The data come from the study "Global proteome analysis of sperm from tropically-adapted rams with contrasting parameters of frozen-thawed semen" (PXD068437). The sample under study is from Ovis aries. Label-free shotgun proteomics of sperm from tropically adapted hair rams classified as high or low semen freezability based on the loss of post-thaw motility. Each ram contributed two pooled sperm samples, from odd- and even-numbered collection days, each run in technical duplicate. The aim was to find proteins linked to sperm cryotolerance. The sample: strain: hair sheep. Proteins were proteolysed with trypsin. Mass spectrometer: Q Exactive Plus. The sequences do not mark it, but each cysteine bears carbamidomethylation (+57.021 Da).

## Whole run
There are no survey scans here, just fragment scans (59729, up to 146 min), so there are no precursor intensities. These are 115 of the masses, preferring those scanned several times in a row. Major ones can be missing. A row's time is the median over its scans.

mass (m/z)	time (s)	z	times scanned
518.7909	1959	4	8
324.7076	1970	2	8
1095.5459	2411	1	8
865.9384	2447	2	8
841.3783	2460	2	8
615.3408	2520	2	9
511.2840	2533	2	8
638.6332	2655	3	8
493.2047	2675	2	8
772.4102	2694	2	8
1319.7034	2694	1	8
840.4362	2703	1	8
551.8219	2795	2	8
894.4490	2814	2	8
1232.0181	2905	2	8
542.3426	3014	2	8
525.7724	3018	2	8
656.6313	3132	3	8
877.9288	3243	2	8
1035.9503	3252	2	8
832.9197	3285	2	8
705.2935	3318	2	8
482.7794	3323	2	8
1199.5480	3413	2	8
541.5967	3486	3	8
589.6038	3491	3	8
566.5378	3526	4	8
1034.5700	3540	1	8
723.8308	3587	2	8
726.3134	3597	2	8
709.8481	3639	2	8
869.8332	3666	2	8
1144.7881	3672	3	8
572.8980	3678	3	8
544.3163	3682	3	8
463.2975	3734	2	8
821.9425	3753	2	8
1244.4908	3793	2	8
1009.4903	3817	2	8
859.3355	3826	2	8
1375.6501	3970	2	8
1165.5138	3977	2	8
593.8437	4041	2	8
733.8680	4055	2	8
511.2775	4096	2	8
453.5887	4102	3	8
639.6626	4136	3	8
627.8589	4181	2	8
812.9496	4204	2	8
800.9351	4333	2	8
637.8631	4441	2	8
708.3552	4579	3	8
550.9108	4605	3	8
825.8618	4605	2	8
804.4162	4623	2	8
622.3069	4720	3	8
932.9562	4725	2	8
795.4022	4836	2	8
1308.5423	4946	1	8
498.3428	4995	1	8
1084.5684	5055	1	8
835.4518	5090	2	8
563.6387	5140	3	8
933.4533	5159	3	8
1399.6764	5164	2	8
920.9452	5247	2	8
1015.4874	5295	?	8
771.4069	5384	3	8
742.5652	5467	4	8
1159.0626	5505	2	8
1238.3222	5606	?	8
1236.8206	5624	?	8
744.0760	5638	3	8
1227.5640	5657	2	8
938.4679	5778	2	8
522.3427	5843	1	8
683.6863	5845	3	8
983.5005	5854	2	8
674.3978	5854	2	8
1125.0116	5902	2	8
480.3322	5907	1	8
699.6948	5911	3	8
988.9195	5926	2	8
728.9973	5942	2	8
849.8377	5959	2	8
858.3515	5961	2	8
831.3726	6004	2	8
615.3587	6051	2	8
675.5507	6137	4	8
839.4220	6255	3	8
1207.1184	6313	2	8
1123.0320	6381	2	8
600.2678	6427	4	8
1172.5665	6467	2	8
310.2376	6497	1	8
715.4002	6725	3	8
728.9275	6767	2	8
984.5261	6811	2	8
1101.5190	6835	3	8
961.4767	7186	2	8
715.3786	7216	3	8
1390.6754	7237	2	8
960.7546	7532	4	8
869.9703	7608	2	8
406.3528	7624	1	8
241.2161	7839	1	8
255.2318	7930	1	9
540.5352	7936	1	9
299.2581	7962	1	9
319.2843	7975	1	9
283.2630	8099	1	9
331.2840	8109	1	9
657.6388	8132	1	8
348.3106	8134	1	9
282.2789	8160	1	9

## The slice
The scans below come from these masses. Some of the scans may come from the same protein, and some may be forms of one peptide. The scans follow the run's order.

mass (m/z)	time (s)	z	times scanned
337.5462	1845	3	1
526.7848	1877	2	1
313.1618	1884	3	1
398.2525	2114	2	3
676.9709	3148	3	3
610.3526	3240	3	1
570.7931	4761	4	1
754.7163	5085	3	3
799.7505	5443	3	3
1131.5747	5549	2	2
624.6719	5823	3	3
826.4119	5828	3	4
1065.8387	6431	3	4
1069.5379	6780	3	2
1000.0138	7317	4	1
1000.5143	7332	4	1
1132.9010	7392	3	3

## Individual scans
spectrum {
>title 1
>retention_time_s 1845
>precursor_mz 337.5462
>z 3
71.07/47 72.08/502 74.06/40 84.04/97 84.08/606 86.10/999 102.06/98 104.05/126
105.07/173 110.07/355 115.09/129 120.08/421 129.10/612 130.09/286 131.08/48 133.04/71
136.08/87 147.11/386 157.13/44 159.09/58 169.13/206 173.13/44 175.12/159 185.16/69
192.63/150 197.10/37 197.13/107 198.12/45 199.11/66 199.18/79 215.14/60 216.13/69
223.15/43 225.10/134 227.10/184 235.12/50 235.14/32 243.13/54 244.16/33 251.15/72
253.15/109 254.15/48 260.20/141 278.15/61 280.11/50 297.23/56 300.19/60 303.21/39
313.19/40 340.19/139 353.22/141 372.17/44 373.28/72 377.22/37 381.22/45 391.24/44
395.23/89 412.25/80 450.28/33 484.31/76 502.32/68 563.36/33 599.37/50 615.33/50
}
Labelled peaks:
  147.11 y_1
  74.06 y_1^2+
  260.20 y_2
  373.28 y_3
  502.32 y_4
  599.37 y_5
  300.19 y_5^2+
  216.13 b_2
  313.19 b_3
  412.25 b_4
  129.10 y_1-H2O
  130.09 y_1-NH3
  484.31 y_4-H2O
  198.12 b_2-H2O
  199.11 b_2-NH3
  395.23 b_4-NH3
  340.19 internal PEL
  72.08 immonium V
  84.04 immonium E-H2O
  84.08 immonium K-NH3
  86.10 immonium L/I
  102.06 immonium E
Candidate sequences:
1. SKPVPELLK (99%)

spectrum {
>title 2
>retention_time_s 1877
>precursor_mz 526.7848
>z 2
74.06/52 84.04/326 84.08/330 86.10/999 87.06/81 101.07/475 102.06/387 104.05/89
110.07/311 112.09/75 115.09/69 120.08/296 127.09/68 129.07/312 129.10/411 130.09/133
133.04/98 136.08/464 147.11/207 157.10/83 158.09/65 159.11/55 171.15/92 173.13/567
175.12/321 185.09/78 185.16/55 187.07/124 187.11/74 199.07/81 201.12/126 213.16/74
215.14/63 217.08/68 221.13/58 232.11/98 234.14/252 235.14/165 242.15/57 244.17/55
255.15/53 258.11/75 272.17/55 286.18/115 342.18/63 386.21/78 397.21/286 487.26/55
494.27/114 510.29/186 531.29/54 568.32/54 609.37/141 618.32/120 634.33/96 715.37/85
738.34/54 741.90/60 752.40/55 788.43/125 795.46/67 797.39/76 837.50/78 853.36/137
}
Labelled peaks:
  147.11 y_1
  234.14 y_2
  397.21 y_3
  510.29 y_4
  795.46 y_7
  129.07 b_2
  258.11 b_3
  129.10 y_1-H2O
  130.09 y_1-NH3
  101.07 a_2
  286.18 internal SVV
  84.04 immonium E-H2O
  84.08 immonium K-NH3
  86.10 immonium L/I
  102.06 immonium E
  136.08 immonium Y
Candidate sequences:
1. AGESVVLYSK (99%)

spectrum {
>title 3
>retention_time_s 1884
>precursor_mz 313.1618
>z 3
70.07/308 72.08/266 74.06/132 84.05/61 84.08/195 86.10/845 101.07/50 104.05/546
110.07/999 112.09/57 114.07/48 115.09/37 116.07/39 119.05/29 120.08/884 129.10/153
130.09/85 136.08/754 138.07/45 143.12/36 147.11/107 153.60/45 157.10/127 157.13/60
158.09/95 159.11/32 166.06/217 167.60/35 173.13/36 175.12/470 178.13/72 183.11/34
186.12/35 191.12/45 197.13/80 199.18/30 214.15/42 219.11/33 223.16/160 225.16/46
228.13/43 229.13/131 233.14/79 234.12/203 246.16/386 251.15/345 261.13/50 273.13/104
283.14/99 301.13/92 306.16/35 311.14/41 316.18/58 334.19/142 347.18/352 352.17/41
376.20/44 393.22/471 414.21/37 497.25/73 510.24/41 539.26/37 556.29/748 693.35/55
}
Labelled peaks:
  175.12 y_1
  246.16 y_2
  393.22 y_3
  556.29 y_4
  693.35 y_5
  347.18 y_5^2+
  158.09 y_1-NH3
  229.13 y_2-NH3
  376.20 y_3-NH3
  539.26 y_4-NH3
  191.12 internal FA-CO
  219.11 internal FA
  223.16 internal LH-CO
  251.15 internal LH
  273.13 internal HY-CO
  283.14 internal YF-CO
  301.13 internal HY
  311.14 internal YF
  414.21 internal LHY
  86.10 immonium L/I
  104.05 immonium M
  110.07 immonium H
  112.09 immonium R-NH3
  120.08 immonium F
  136.08 immonium Y
Candidate sequences:
1. MLHYFAR (99%)

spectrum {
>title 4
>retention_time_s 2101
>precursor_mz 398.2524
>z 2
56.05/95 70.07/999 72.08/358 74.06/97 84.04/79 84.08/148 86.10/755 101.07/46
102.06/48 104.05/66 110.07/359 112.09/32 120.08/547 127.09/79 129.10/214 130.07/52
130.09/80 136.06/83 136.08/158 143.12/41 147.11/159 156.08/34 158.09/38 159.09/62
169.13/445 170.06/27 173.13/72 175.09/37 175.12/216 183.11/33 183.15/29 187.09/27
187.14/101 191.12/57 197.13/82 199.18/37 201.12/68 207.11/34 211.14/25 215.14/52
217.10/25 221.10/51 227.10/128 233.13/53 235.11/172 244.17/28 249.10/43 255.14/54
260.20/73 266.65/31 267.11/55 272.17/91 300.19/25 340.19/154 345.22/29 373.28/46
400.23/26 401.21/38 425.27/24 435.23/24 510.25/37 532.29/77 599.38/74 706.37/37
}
Labelled peaks: none made
Candidate sequences: unidentified

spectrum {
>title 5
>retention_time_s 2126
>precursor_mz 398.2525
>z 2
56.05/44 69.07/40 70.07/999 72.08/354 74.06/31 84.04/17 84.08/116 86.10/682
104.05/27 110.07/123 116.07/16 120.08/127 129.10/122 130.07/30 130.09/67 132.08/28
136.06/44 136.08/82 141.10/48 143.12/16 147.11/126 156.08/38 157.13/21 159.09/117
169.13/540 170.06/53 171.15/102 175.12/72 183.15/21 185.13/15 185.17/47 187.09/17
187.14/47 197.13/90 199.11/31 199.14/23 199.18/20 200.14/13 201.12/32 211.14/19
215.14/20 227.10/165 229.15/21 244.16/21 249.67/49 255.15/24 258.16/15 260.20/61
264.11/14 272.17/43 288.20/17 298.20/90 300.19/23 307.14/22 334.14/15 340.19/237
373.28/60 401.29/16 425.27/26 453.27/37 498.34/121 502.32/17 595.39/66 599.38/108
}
Against scan 1, the neutral mass is about 215.13 Da lighter. Shared peaks include that scan's y_1, y_2, y_3, y_4, y_5 and y_5^2+. Shifted by that mass: scan 1's b_4 to 197.13 (b_2 here).
Labelled peaks:
  147.11 y_1
  260.20 y_2
  373.28 y_3
  502.32 y_4
  599.38 y_5
  300.19 y_5^2+
  197.13 b_2
  129.10 y_1-H2O
  130.09 y_1-NH3
  169.13 a_2
  199.11 internal PE-CO
  227.10 internal PE
  340.19 internal PEL
  453.27 internal PELL
  70.07 immonium P
  72.08 immonium V
  84.04 immonium E-H2O
  84.08 immonium K-NH3
  86.10 immonium L/I
Candidate sequences:
1. PVPELLK (60%)

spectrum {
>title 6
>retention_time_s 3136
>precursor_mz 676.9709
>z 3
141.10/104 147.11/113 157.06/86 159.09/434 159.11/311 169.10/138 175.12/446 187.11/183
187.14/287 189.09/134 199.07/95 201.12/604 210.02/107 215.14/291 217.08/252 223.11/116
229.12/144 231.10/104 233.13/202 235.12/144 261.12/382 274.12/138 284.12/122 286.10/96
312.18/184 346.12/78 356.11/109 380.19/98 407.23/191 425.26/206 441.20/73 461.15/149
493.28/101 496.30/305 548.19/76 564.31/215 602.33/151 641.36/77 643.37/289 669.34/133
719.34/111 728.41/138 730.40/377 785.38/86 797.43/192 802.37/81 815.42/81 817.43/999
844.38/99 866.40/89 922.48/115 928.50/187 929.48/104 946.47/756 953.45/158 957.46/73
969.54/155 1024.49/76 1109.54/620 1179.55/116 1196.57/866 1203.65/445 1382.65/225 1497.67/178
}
Labelled peaks:
  175.12 y_1
  425.26 y_3
  496.30 y_4
  643.37 y_5
  730.40 y_6
  817.43 y_7
  946.47 y_8
  1109.54 y_9
  1196.57 y_10
  1382.65 y_11
  1497.67 y_12
  187.11 b_2
  1179.55 y_10-NH3
  169.10 b_2-H2O
  159.11 a_2
  189.09 internal SE-CO
  199.07 internal SE-H2O
  217.08 internal SE
  274.12 internal WS
  346.12 internal SEE
  461.15 internal SEED
  159.09 immonium W
Candidate sequences:
1. VSSEEDWSYESSFALHR (99%)

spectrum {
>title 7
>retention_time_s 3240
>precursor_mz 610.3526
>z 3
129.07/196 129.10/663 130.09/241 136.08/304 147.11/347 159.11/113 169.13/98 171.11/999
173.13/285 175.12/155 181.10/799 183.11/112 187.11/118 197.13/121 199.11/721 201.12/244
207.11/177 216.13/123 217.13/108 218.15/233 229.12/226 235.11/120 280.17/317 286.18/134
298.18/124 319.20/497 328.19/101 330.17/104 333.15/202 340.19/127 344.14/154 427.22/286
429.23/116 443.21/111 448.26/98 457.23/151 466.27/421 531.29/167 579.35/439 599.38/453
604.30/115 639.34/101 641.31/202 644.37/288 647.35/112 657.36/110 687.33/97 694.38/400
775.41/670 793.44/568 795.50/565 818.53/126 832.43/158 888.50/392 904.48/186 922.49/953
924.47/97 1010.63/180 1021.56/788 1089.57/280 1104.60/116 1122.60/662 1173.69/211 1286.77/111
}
Compared with scan 2, the neutral mass is about 776.48 Da heavier. Shared peaks include scan 2's b_2 and y_1. Moved by the same mass: scan 2's y_2 to 1010.63 (y_9 here), y_3 to 1173.69 (y_10 here), y_4 to 1286.77 (y_11 here).
Labelled peaks:
  147.11 y_1
  599.38 y_5
  795.50 y_7
  1010.63 y_9
  1173.69 y_10
  1286.77 y_11
  129.07 b_2
  129.10 y_1-H2O
  130.09 y_1-NH3
  136.08 immonium Y
Candidate sequences:
1. AGESVVLYSKPVPELLK (90%)

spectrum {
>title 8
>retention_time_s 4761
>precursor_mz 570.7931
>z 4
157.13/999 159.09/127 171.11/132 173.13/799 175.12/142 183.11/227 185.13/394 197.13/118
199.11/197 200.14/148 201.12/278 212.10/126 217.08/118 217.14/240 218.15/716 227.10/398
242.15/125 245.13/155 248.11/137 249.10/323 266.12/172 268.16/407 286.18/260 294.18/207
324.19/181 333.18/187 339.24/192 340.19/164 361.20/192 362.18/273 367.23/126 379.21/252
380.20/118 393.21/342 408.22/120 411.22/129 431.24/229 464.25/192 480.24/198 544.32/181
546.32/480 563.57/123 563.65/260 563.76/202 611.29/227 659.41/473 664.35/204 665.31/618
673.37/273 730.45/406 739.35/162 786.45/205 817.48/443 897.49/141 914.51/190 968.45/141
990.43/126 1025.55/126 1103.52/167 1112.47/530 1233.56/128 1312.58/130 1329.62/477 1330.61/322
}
Labelled peaks:
  294.18 y_2
  431.24 y_3
  544.32 y_4
  673.37 y_5
  786.45 y_6
  914.51 y_7
  266.12 b_2
  379.21 b_3
  664.35 b_6
  897.49 y_7-NH3
  1025.55 y_8-NH3
  248.11 b_2-H2O
  249.10 b_2-NH3
  361.20 b_3-H2O
  362.18 b_3-NH3
  611.29 b_11-NH3^2+
  739.35 b_13-NH3^2+
Candidate sequences:
1. QHLIN[Deamidated]GNSEMLQQIELHFK (80%)
2. QHLINGN[Deamidated]SEMLQQIELHFK (5%)

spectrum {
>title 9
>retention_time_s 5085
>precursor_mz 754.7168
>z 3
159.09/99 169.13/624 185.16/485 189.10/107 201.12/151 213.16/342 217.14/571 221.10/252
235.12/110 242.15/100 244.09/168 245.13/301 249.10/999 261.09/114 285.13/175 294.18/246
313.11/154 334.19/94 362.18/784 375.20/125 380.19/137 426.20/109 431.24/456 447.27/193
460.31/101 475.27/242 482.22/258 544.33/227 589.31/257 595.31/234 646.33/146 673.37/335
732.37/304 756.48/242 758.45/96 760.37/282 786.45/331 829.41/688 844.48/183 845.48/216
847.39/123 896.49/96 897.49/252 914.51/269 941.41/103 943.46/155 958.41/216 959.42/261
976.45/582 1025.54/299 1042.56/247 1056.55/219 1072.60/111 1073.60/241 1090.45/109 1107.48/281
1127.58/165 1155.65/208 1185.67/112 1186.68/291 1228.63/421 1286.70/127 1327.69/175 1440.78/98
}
Labelled peaks:
  294.18 y_2
  431.24 y_3
  544.33 y_4
  673.37 y_5
  786.45 y_6
  914.51 y_7
  1042.56 y_8
  1155.65 y_9
  1286.70 y_10
  249.10 b_2
  362.18 b_3
  475.27 b_4
  589.31 b_5
  646.33 b_6
  760.37 b_7
  976.45 b_9
  1107.48 b_10
  896.49 y_7-H2O
  897.49 y_7-NH3
  1025.54 y_8-NH3
  959.42 b_9-NH3
  1090.45 b_10-NH3
  221.10 a_2
  334.19 a_3
  447.27 a_4
  242.15 internal LQ
  261.09 internal EM
  285.13 internal HF
  380.19 internal ELH
Candidate sequences:
1. [Gln->pyro-Glu]-QHLINGNSEMLQQIELHFK (99%)
Probable co-eluting peptide: LMNESLMLVTALNPHIGYDK (3+, m/z 753.72): b_2 245.13, y_4 482.22, y_5 595.31, y_6 732.37, y_7 829.41, y_8 943.46, y_9 1056.55, y_10 1127.58, y_11 1228.63, y_12 1327.69, y_13 1440.78

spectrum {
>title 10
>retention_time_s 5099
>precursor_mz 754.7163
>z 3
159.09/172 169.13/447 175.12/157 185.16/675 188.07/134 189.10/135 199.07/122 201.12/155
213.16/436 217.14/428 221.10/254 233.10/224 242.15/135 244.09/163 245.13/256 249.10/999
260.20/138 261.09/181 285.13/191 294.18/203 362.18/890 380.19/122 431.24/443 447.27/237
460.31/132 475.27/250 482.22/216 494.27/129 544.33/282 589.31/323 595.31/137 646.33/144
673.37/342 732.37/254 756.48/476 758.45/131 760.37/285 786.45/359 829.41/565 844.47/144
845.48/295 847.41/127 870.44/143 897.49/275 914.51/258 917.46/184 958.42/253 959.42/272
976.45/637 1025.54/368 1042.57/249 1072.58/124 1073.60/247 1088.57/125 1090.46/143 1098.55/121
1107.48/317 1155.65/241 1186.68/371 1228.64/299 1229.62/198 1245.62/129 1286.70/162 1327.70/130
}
Same precursor as scan 9 and at about the same time. Shared peaks include scan 9's y_3, y_4, y_5, y_6, y_7, y_8, y_9 and y_10.
Labelled peaks:
  294.18 y_2
  431.24 y_3
  544.33 y_4
  673.37 y_5
  786.45 y_6
  914.51 y_7
  1042.57 y_8
  1155.65 y_9
  1286.70 y_10
  249.10 b_2
  362.18 b_3
  475.27 b_4
  589.31 b_5
  646.33 b_6
  760.37 b_7
  847.41 b_8
  976.45 b_9
  1107.48 b_10
  897.49 y_7-NH3
  1025.54 y_8-NH3
  959.42 b_9-NH3
  1090.46 b_10-NH3
  221.10 a_2
  217.14 internal ML-CO
  233.10 internal EM-CO
  242.15 internal LQ
  245.13 internal ML
  261.09 internal EM
  285.13 internal HF
  380.19 internal ELH
Candidate sequences:
1. [Gln->pyro-Glu]-QHLINGNSEMLQQIELHFK (99%)

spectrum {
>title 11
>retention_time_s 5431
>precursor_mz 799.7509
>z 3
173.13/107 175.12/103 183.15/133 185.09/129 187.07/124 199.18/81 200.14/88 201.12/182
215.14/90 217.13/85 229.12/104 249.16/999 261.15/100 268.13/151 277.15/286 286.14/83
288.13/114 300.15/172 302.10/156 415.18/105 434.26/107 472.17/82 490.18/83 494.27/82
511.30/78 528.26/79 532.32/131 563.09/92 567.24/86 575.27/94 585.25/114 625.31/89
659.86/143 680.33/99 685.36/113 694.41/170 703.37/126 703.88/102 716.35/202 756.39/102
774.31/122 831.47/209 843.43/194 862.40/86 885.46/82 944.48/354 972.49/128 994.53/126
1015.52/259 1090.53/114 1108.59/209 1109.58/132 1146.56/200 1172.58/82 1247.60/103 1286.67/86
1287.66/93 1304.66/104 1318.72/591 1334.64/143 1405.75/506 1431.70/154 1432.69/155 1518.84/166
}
Labelled peaks:
  434.26 y_4
  694.41 y_6
  831.47 y_7
  994.53 y_8
  1108.59 y_9
  1318.72 y_11
  659.86 y_11^2+
  1405.75 y_12
  703.37 y_12^2+
  1518.84 y_13
  277.15 b_2
  249.16 a_2
  300.15 internal GEL
  302.10 internal DGE
  415.18 internal DGEL
  625.31 internal PINYH
Candidate sequences:
1. YLSTDGELLSPINYHFLSSLK (90%)

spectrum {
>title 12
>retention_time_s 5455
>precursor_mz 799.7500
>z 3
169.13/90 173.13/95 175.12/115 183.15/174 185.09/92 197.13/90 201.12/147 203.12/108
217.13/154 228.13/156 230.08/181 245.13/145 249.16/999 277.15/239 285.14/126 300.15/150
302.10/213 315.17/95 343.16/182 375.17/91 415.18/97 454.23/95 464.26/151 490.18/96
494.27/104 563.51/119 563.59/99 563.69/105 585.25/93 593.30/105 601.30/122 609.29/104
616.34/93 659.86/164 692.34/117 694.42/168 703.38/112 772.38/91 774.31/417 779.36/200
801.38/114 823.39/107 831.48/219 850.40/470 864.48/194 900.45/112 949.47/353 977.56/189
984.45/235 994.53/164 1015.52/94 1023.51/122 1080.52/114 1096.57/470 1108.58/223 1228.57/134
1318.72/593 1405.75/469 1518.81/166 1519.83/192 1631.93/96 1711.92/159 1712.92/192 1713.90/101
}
Same precursor as scan 11 and at about the same time. Recurring here: that scan's b_2, y_7, y_8, y_9, y_11, y_11^2+, y_12 and y_12^2+.
Labelled peaks:
  831.48 y_7
  994.53 y_8
  1108.58 y_9
  1318.72 y_11
  659.86 y_11^2+
  1405.75 y_12
  703.38 y_12^2+
  1631.93 y_14
  277.15 b_2
  249.16 a_2
  300.15 internal GEL
  302.10 internal DGE
  415.18 internal DGEL
  772.38 internal PINYHF
Candidate sequences:
1. YLSTDGELLSPINYHFLSSLK (90%)

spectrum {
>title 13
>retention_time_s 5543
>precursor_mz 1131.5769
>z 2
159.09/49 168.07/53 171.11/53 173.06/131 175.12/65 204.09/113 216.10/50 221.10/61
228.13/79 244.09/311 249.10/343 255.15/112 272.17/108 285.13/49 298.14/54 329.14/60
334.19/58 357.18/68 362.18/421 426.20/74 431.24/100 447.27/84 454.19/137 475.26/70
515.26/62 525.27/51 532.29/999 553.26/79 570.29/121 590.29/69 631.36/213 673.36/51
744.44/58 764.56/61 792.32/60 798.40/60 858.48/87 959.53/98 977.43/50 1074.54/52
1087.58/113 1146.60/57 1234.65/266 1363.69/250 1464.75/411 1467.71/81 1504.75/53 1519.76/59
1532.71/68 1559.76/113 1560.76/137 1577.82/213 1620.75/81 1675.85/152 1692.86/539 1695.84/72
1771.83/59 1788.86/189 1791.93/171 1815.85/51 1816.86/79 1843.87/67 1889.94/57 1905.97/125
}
The same neutral mass as scan 9, at another charge, but 8 min later. Recurring here: that scan's b_2, b_3, b_4, y_3 and y_5.
Labelled peaks:
  431.24 y_3
  673.36 y_5
  249.10 b_2
  362.18 b_3
  475.26 b_4
  221.10 a_2
  334.19 a_3
  447.27 a_4
Candidate sequences:
1. [Gln->pyro-Glu]-QHLINGNSEMLQQIELHFK (90%)

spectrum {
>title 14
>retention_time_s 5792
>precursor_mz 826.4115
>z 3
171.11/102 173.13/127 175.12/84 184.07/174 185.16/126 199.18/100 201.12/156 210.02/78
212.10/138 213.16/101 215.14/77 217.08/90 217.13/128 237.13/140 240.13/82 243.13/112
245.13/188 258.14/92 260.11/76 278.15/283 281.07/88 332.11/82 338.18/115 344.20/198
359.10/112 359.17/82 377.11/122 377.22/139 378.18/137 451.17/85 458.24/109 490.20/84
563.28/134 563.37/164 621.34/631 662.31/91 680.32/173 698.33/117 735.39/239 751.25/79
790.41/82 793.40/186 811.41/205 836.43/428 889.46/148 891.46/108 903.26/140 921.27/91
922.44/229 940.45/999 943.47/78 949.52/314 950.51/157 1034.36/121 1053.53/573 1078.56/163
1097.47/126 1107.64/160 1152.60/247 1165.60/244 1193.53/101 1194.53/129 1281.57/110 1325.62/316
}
Labelled peaks:
  278.15 y_2
  377.22 y_3
  621.34 y_5
  735.39 y_6
  836.43 y_7
  949.52 y_8
  1078.56 y_9
  1165.60 y_10
  1325.62 y_11
  237.13 b_2
  338.18 b_3
  698.33 b_6
  811.41 b_7
  940.45 b_8
  1053.53 b_9
  1152.60 b_10
  680.32 b_6-H2O
  793.40 b_7-H2O
  922.44 b_8-H2O
  173.13 internal SL-CO
  185.16 internal LV-CO
  201.12 internal SL
  212.10 internal NP
  213.16 internal LV
  215.14 internal LT
  217.08 internal SE
  217.13 internal PF-CO
  243.13 internal LE
  245.13 internal PF
  260.11 internal VC
  344.20 internal PFV
  359.10 internal CSE-H2O
  359.17 internal NPF
  377.11 internal CSE
  458.24 internal NPFV
  490.20 internal CSEL
Candidate sequences:
1. VHTWSSLELVCSELTNPFVMK (99%)

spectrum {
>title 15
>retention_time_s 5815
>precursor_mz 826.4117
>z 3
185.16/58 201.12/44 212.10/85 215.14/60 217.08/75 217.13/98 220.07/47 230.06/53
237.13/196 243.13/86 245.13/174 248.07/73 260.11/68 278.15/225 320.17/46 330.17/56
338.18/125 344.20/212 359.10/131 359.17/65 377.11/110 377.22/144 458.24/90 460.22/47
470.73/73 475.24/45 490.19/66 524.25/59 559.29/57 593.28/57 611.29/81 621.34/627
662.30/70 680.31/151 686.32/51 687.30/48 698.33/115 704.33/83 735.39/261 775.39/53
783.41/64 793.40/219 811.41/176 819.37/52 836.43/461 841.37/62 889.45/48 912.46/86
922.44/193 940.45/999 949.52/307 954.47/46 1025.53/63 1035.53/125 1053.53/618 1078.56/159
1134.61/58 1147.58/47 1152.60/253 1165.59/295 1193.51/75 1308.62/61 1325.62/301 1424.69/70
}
Same precursor as scan 14 and at about the same time. The peaks in common include scan 14's y_3, y_5, y_6, y_7, y_8, y_9, y_10 and y_11.
Labelled peaks:
  278.15 y_2
  377.22 y_3
  621.34 y_5
  735.39 y_6
  836.43 y_7
  949.52 y_8
  1078.56 y_9
  1165.59 y_10
  1325.62 y_11
  1424.69 y_12
  237.13 b_2
  338.18 b_3
  611.29 b_5
  698.33 b_6
  811.41 b_7
  940.45 b_8
  470.73 b_8^2+
  1053.53 b_9
  1152.60 b_10
  1147.58 y_10-H2O
  320.17 b_3-H2O
  593.28 b_5-H2O
  680.31 b_6-H2O
  793.40 b_7-H2O
  922.44 b_8-H2O
  1035.53 b_9-H2O
  783.41 a_7
  912.46 a_8
  1025.53 a_9
  201.12 internal SL
  212.10 internal NP
  215.14 internal LT
  217.08 internal SE
  217.13 internal PF-CO
  220.07 internal CS-CO
  230.06 internal CS-H2O
  243.13 internal LE
  245.13 internal PF
  248.07 internal CS
  260.11 internal VC
  330.17 internal SLE
  344.20 internal PFV
  359.10 internal CSE-H2O
  359.17 internal NPF
  377.11 internal CSE
  458.24 internal NPFV
  460.22 internal LVCS
  475.24 internal PFVM
  490.19 internal CSEL
Candidate sequences:
1. VHTWSSLELVCSELTNPFVMK (98%)

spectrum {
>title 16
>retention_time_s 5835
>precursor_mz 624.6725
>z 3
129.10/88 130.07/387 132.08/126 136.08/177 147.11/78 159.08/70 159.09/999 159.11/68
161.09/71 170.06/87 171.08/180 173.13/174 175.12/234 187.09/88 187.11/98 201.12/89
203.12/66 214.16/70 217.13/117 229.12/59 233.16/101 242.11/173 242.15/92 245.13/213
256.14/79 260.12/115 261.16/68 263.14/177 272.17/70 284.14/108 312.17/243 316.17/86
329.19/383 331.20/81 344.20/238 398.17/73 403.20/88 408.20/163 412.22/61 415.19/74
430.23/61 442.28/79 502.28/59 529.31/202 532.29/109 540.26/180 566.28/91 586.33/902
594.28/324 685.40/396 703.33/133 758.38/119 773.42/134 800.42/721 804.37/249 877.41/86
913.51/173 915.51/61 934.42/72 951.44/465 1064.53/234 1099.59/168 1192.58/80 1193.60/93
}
Labelled peaks:
  175.12 y_1
  329.19 y_3
  442.28 y_4
  529.31 y_5
  586.33 y_6
  685.40 y_7
  800.42 y_8
  913.51 y_9
  1099.59 y_10
  260.12 b_3
  430.23 b_5
  773.42 b_8
  312.17 y_3-NH3
  171.08 b_2-H2O
  242.11 b_3-H2O
  412.22 b_5-H2O
  161.09 a_2
  159.08 internal SA
  173.13 internal SI-CO
  201.12 internal SI
  217.13 internal PF-CO
  229.12 internal LD
  242.15 internal AVA
  245.13 internal PF
  316.17 internal APF
  344.20 internal PFV
  758.38 internal PFVWLD
  159.09 immonium W
Candidate sequences:
1. TSAVAPFVWLDVGSIPGR (99%)

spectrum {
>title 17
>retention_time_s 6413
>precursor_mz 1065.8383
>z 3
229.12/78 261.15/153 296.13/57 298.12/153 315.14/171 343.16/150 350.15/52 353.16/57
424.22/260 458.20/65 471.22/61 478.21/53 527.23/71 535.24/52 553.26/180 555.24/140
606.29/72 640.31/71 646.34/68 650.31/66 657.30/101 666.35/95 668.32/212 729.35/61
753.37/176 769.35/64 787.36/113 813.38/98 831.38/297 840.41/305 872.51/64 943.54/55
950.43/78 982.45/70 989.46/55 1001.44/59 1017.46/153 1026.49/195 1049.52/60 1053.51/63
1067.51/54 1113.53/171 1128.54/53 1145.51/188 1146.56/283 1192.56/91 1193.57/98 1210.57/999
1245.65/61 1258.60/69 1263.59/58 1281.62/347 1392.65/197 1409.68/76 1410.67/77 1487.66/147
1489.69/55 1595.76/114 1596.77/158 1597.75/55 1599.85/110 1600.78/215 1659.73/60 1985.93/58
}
Labelled peaks:
  261.15 y_3
  424.22 y_4
  553.26 y_5
  666.35 y_6
  753.37 y_7
  840.41 y_8
  1026.49 y_9
  1113.53 y_10
  1210.57 y_11
  1281.62 y_12
  1409.68 y_13
  1595.76 y_14
  296.13 b_3
  555.24 b_6
  668.32 b_7
  831.38 b_8
  1017.46 b_9
  1145.51 b_10
  1258.60 b_11
  1487.66 b_13
  1600.78 b_14
  1985.93 b_17
  1192.56 y_11-H2O
  1193.57 y_11-NH3
  1263.59 y_12-H2O
  1392.65 y_13-NH3
  650.31 b_7-H2O
  813.38 b_8-H2O
  989.46 a_9
  229.12 internal DI
  315.14 internal WQ
  350.15 internal YW
  471.22 internal QLND
  478.21 internal YWQ
  1410.67 y_13 iso1
  1596.77 y_14 iso1
Candidate sequences:
1. GHTMGALYWQLNDIWQAPSWSSLEYGGK (99%)

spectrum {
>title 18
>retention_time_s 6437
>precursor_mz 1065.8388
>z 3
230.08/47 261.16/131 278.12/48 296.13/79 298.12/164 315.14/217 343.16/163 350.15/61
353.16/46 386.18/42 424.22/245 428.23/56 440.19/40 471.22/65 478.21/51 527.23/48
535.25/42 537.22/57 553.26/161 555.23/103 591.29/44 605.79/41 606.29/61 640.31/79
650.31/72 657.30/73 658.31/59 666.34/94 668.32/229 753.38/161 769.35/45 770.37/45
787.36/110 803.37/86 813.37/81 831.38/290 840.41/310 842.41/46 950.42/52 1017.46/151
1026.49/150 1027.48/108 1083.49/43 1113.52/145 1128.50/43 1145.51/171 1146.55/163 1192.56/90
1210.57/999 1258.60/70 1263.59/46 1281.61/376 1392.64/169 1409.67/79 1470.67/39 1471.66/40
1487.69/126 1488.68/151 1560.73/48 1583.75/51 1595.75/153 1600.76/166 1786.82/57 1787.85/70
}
The same precursor as scan 17 and at about the same time. Shared peaks include that scan's y_7, y_8, y_9, y_10, y_11, y_12, y_13 and y_14.
Labelled peaks:
  261.16 y_3
  424.22 y_4
  553.26 y_5
  666.34 y_6
  753.38 y_7
  840.41 y_8
  1026.49 y_9
  1113.52 y_10
  1210.57 y_11
  605.79 y_11^2+
  1281.61 y_12
  1409.67 y_13
  1595.75 y_14
  296.13 b_3
  555.23 b_6
  278.12 b_6^2+
  668.32 b_7
  831.38 b_8
  1017.46 b_9
  1145.51 b_10
  1258.60 b_11
  1487.69 b_13
  1600.76 b_14
  1786.82 b_15
  535.25 y_5-H2O
  1192.56 y_11-H2O
  1263.59 y_12-H2O
  1392.64 y_13-NH3
  1560.73 y_27-H2O^2+
  537.22 b_6-H2O
  650.31 b_7-H2O
  813.37 b_8-H2O
  230.08 internal ND
  315.14 internal WQ
  343.16 internal LND
  350.15 internal YW
  386.18 internal WQA
  471.22 internal QLND
  478.21 internal YWQ
  591.29 internal LYWQ
  606.29 y_11^2+ iso1
  1488.68 b_13 iso1
Candidate sequences:
1. GHTMGALYWQLNDIWQAPSWSSLEYGGK (99%)

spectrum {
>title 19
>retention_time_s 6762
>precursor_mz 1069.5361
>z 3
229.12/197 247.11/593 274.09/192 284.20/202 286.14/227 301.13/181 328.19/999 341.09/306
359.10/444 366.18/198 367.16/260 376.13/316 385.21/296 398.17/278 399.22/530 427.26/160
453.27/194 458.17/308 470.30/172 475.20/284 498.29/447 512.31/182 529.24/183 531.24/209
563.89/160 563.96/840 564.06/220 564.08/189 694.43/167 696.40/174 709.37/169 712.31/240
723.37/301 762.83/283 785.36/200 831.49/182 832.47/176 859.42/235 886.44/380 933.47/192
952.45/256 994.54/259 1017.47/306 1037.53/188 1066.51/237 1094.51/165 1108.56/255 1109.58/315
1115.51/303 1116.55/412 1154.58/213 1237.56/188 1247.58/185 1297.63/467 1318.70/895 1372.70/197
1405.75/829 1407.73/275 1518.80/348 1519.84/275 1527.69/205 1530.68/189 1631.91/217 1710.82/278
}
Labelled peaks:
  831.49 y_7
  994.54 y_8
  1108.56 y_9
  1318.70 y_11
  1405.75 y_12
  1518.80 y_13
  1631.91 y_14
  376.13 b_3
  475.20 b_4
  359.10 b_3-NH3
  458.17 b_4-NH3
  1066.51 b_9-H2O
  1247.58 b_22-NH3^2+
  398.17 internal SFY
Candidate sequences:
1. QSCVVSFYLSTDGELLSPINYHFLSSLK via the M+2 peak (90%)

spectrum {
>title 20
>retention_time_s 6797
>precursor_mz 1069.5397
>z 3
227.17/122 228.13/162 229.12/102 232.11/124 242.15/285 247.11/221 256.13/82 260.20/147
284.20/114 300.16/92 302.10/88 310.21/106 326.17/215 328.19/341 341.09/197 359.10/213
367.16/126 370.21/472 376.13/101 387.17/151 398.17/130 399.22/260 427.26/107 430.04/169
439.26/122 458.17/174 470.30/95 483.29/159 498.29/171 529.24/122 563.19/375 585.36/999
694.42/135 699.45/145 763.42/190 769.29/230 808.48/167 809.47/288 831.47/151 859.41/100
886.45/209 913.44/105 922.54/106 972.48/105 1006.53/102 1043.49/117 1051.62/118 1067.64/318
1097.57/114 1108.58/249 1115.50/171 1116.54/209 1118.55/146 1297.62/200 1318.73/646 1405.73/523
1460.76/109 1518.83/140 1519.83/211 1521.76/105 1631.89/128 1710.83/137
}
Labelled peaks:
  260.20 y_2
  694.42 y_6
  831.47 y_7
  1108.58 y_9
  1318.73 y_11
  1405.73 y_12
  1518.83 y_13
  1631.89 y_14
  376.13 b_3
  359.10 b_3-NH3
  458.17 b_4-NH3
  300.16 internal GEL
  398.17 internal SFY
  1519.83 y_13 iso1
Candidate sequences:
1. QSCVVSFYLSTDGELLSPINYHFLSSLK via the M+2 peak (90%)

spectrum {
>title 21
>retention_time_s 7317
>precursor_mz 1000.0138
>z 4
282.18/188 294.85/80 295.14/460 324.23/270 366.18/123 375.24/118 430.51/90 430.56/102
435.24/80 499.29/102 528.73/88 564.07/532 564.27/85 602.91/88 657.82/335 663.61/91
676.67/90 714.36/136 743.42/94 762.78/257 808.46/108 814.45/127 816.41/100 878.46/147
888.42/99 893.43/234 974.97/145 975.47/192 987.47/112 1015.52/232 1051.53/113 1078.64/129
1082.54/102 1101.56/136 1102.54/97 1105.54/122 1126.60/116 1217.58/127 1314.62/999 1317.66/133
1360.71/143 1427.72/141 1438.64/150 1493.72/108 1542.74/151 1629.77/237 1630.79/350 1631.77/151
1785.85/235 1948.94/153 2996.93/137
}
Labelled peaks:
  375.24 y_3
  878.46 y_7
  1015.52 y_8
  1217.58 y_10
  1314.62 y_11
  657.82 y_11^2+
  1427.72 y_12
  714.36 y_12^2+
  1542.74 y_13
  1629.77 y_14
  1785.85 y_16
  893.43 y_16^2+
  1948.94 y_17
  974.97 y_17^2+
  295.14 b_2
  366.18 b_3
  1126.60 b_20-NH3^2+
  282.18 internal APL
  324.23 internal PLL
  975.47 y_17^2+ iso1
Candidate sequences:
1. FFAPLLPVGFEDKDVLFIYGVSDLPSDHQMMLTVR (90%)

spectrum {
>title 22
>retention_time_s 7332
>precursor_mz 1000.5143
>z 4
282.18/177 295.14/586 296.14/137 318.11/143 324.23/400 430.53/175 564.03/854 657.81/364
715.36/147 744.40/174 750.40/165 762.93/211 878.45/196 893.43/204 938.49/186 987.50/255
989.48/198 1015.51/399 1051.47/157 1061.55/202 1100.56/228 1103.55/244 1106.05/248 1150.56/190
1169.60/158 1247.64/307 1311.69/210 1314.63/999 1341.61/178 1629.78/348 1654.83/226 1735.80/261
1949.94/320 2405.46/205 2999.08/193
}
Labelled peaks:
  750.40 y_6
  878.45 y_7
  1015.51 y_8
  1314.63 y_11
  657.81 y_11^2+
  1629.78 y_14
  893.43 y_16^2+
  1654.83 y_29^2+
  1103.55 y_29^3+
  295.14 b_2
  282.18 internal APL
  324.23 internal PLL
Candidate sequences:
1. FFAPLLPVGFEDKDVLFIYGVSDLPSDHQMMLTVR via the M+2 peak (60%)

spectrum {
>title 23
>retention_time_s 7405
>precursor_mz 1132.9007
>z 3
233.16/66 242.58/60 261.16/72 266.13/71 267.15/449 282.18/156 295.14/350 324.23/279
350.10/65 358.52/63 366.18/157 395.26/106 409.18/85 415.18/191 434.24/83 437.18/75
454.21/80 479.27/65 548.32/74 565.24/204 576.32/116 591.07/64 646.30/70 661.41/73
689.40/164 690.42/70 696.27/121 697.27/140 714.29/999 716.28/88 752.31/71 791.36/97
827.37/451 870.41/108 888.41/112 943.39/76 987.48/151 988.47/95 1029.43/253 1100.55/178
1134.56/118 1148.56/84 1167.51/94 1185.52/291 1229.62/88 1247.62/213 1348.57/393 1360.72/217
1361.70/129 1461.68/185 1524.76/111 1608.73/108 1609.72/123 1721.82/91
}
Against scan 21, this peptide measures about 600.35 Da lighter. The peaks in common include that scan's b_2 and b_3. Moved by the same mass: that scan's y_8 to 415.18 (y_3 here), y_11 to 714.29 (y_6 here), y_12 to 827.37 (y_7 here), y_14 to 1029.43 (y_9 here), y_16 to 1185.52 (y_11 here).
Labelled peaks:
  415.18 y_3
  714.29 y_6
  827.37 y_7
  1029.43 y_9
  1185.52 y_11
  1348.57 y_12
  1461.68 y_13
  1608.73 y_14
  1721.82 y_15
  295.14 b_2
  366.18 b_3
  576.32 b_5
  689.40 b_6
  696.27 y_6-H2O
  697.27 y_6-NH3
  1167.51 y_11-H2O
  267.15 a_2
  548.32 a_5
  661.41 a_6
  233.16 internal LF-CO
  261.16 internal LF
  266.13 internal HQ
  282.18 internal APL
  324.23 internal PLL
  395.26 internal APLL
  437.18 internal PSDH
  565.24 internal PSDHQ
  1609.72 y_14 iso1
Candidate sequences:
1. FFAPLLPVGFEDKDVLFIYGVSDLPSDHQM (90%)

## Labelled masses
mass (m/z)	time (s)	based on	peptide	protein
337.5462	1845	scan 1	SKPVPELLK	Beta-mannosidase (A0A836AE47)
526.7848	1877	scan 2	AGESVVLYSK	Beta-mannosidase (A0A836AE47)
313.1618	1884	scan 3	MLHYFAR	Beta-mannosidase (A0A836AE47)
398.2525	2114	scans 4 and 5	PVPELLK (uncertain)	Beta-mannosidase (A0A836AE47), if the peptide is right
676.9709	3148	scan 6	VSSEEDWSYESSFALHR	Beta-mannosidase (A0A836AE47)
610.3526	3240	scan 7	AGESVVLYSKPVPELLK	Beta-mannosidase (A0A836AE47)
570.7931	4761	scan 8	QHLIN[Deamidated]GNSEMLQQIELHFK (uncertain)	Beta-mannosidase (A0A836AE47)
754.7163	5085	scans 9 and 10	[Gln->pyro-Glu]-QHLINGNSEMLQQIELHFK	Beta-mannosidase (A0A836AE47)
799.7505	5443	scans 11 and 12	YLSTDGELLSPINYHFLSSLK	Beta-mannosidase (A0A836AE47)
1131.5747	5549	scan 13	[Gln->pyro-Glu]-QHLINGNSEMLQQIELHFK	Beta-mannosidase (A0A836AE47)
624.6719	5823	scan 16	TSAVAPFVWLDVGSIPGR	Beta-mannosidase (A0A836AE47)
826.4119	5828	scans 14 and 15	VHTWSSLELVCSELTNPFVMK	Beta-mannosidase (A0A836AE47)
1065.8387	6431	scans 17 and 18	GHTMGALYWQLNDIWQAPSWSSLEYGGK	Beta-mannosidase (A0A836AE47)
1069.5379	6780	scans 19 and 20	QSCVVSFYLSTDGELLSPINYHFLSSLK via the M+2 peak	Beta-mannosidase (A0A836AE47)
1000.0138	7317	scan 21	FFAPLLPVGFEDKDVLFIYGVSDLPSDHQMMLTVR	Beta-mannosidase (A0A836AE47)
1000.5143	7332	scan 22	FFAPLLPVGFEDKDVLFIYGVSDLPSDHQMMLTVR via the M+2 peak (uncertain)	Beta-mannosidase (A0A836AE47), if the peptide is right
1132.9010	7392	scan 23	FFAPLLPVGFEDKDVLFIYGVSDLPSDHQM	Beta-mannosidase (A0A836AE47)

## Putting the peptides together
- Scans 1, 2, 3, 6, 7, 8, 9, 10, 11, 12, 13, 14, 15, 16, 17, 18, 19, 20, 21 and 23: 13 peptides of Beta-mannosidase (JEQ12_017242, A0A836AE47). These scans cover residues 569-604, 649-676, 679-685, 687-759, 767-794 and 821-838 of its 879 residues. Scans 5 and 22 may belong here too.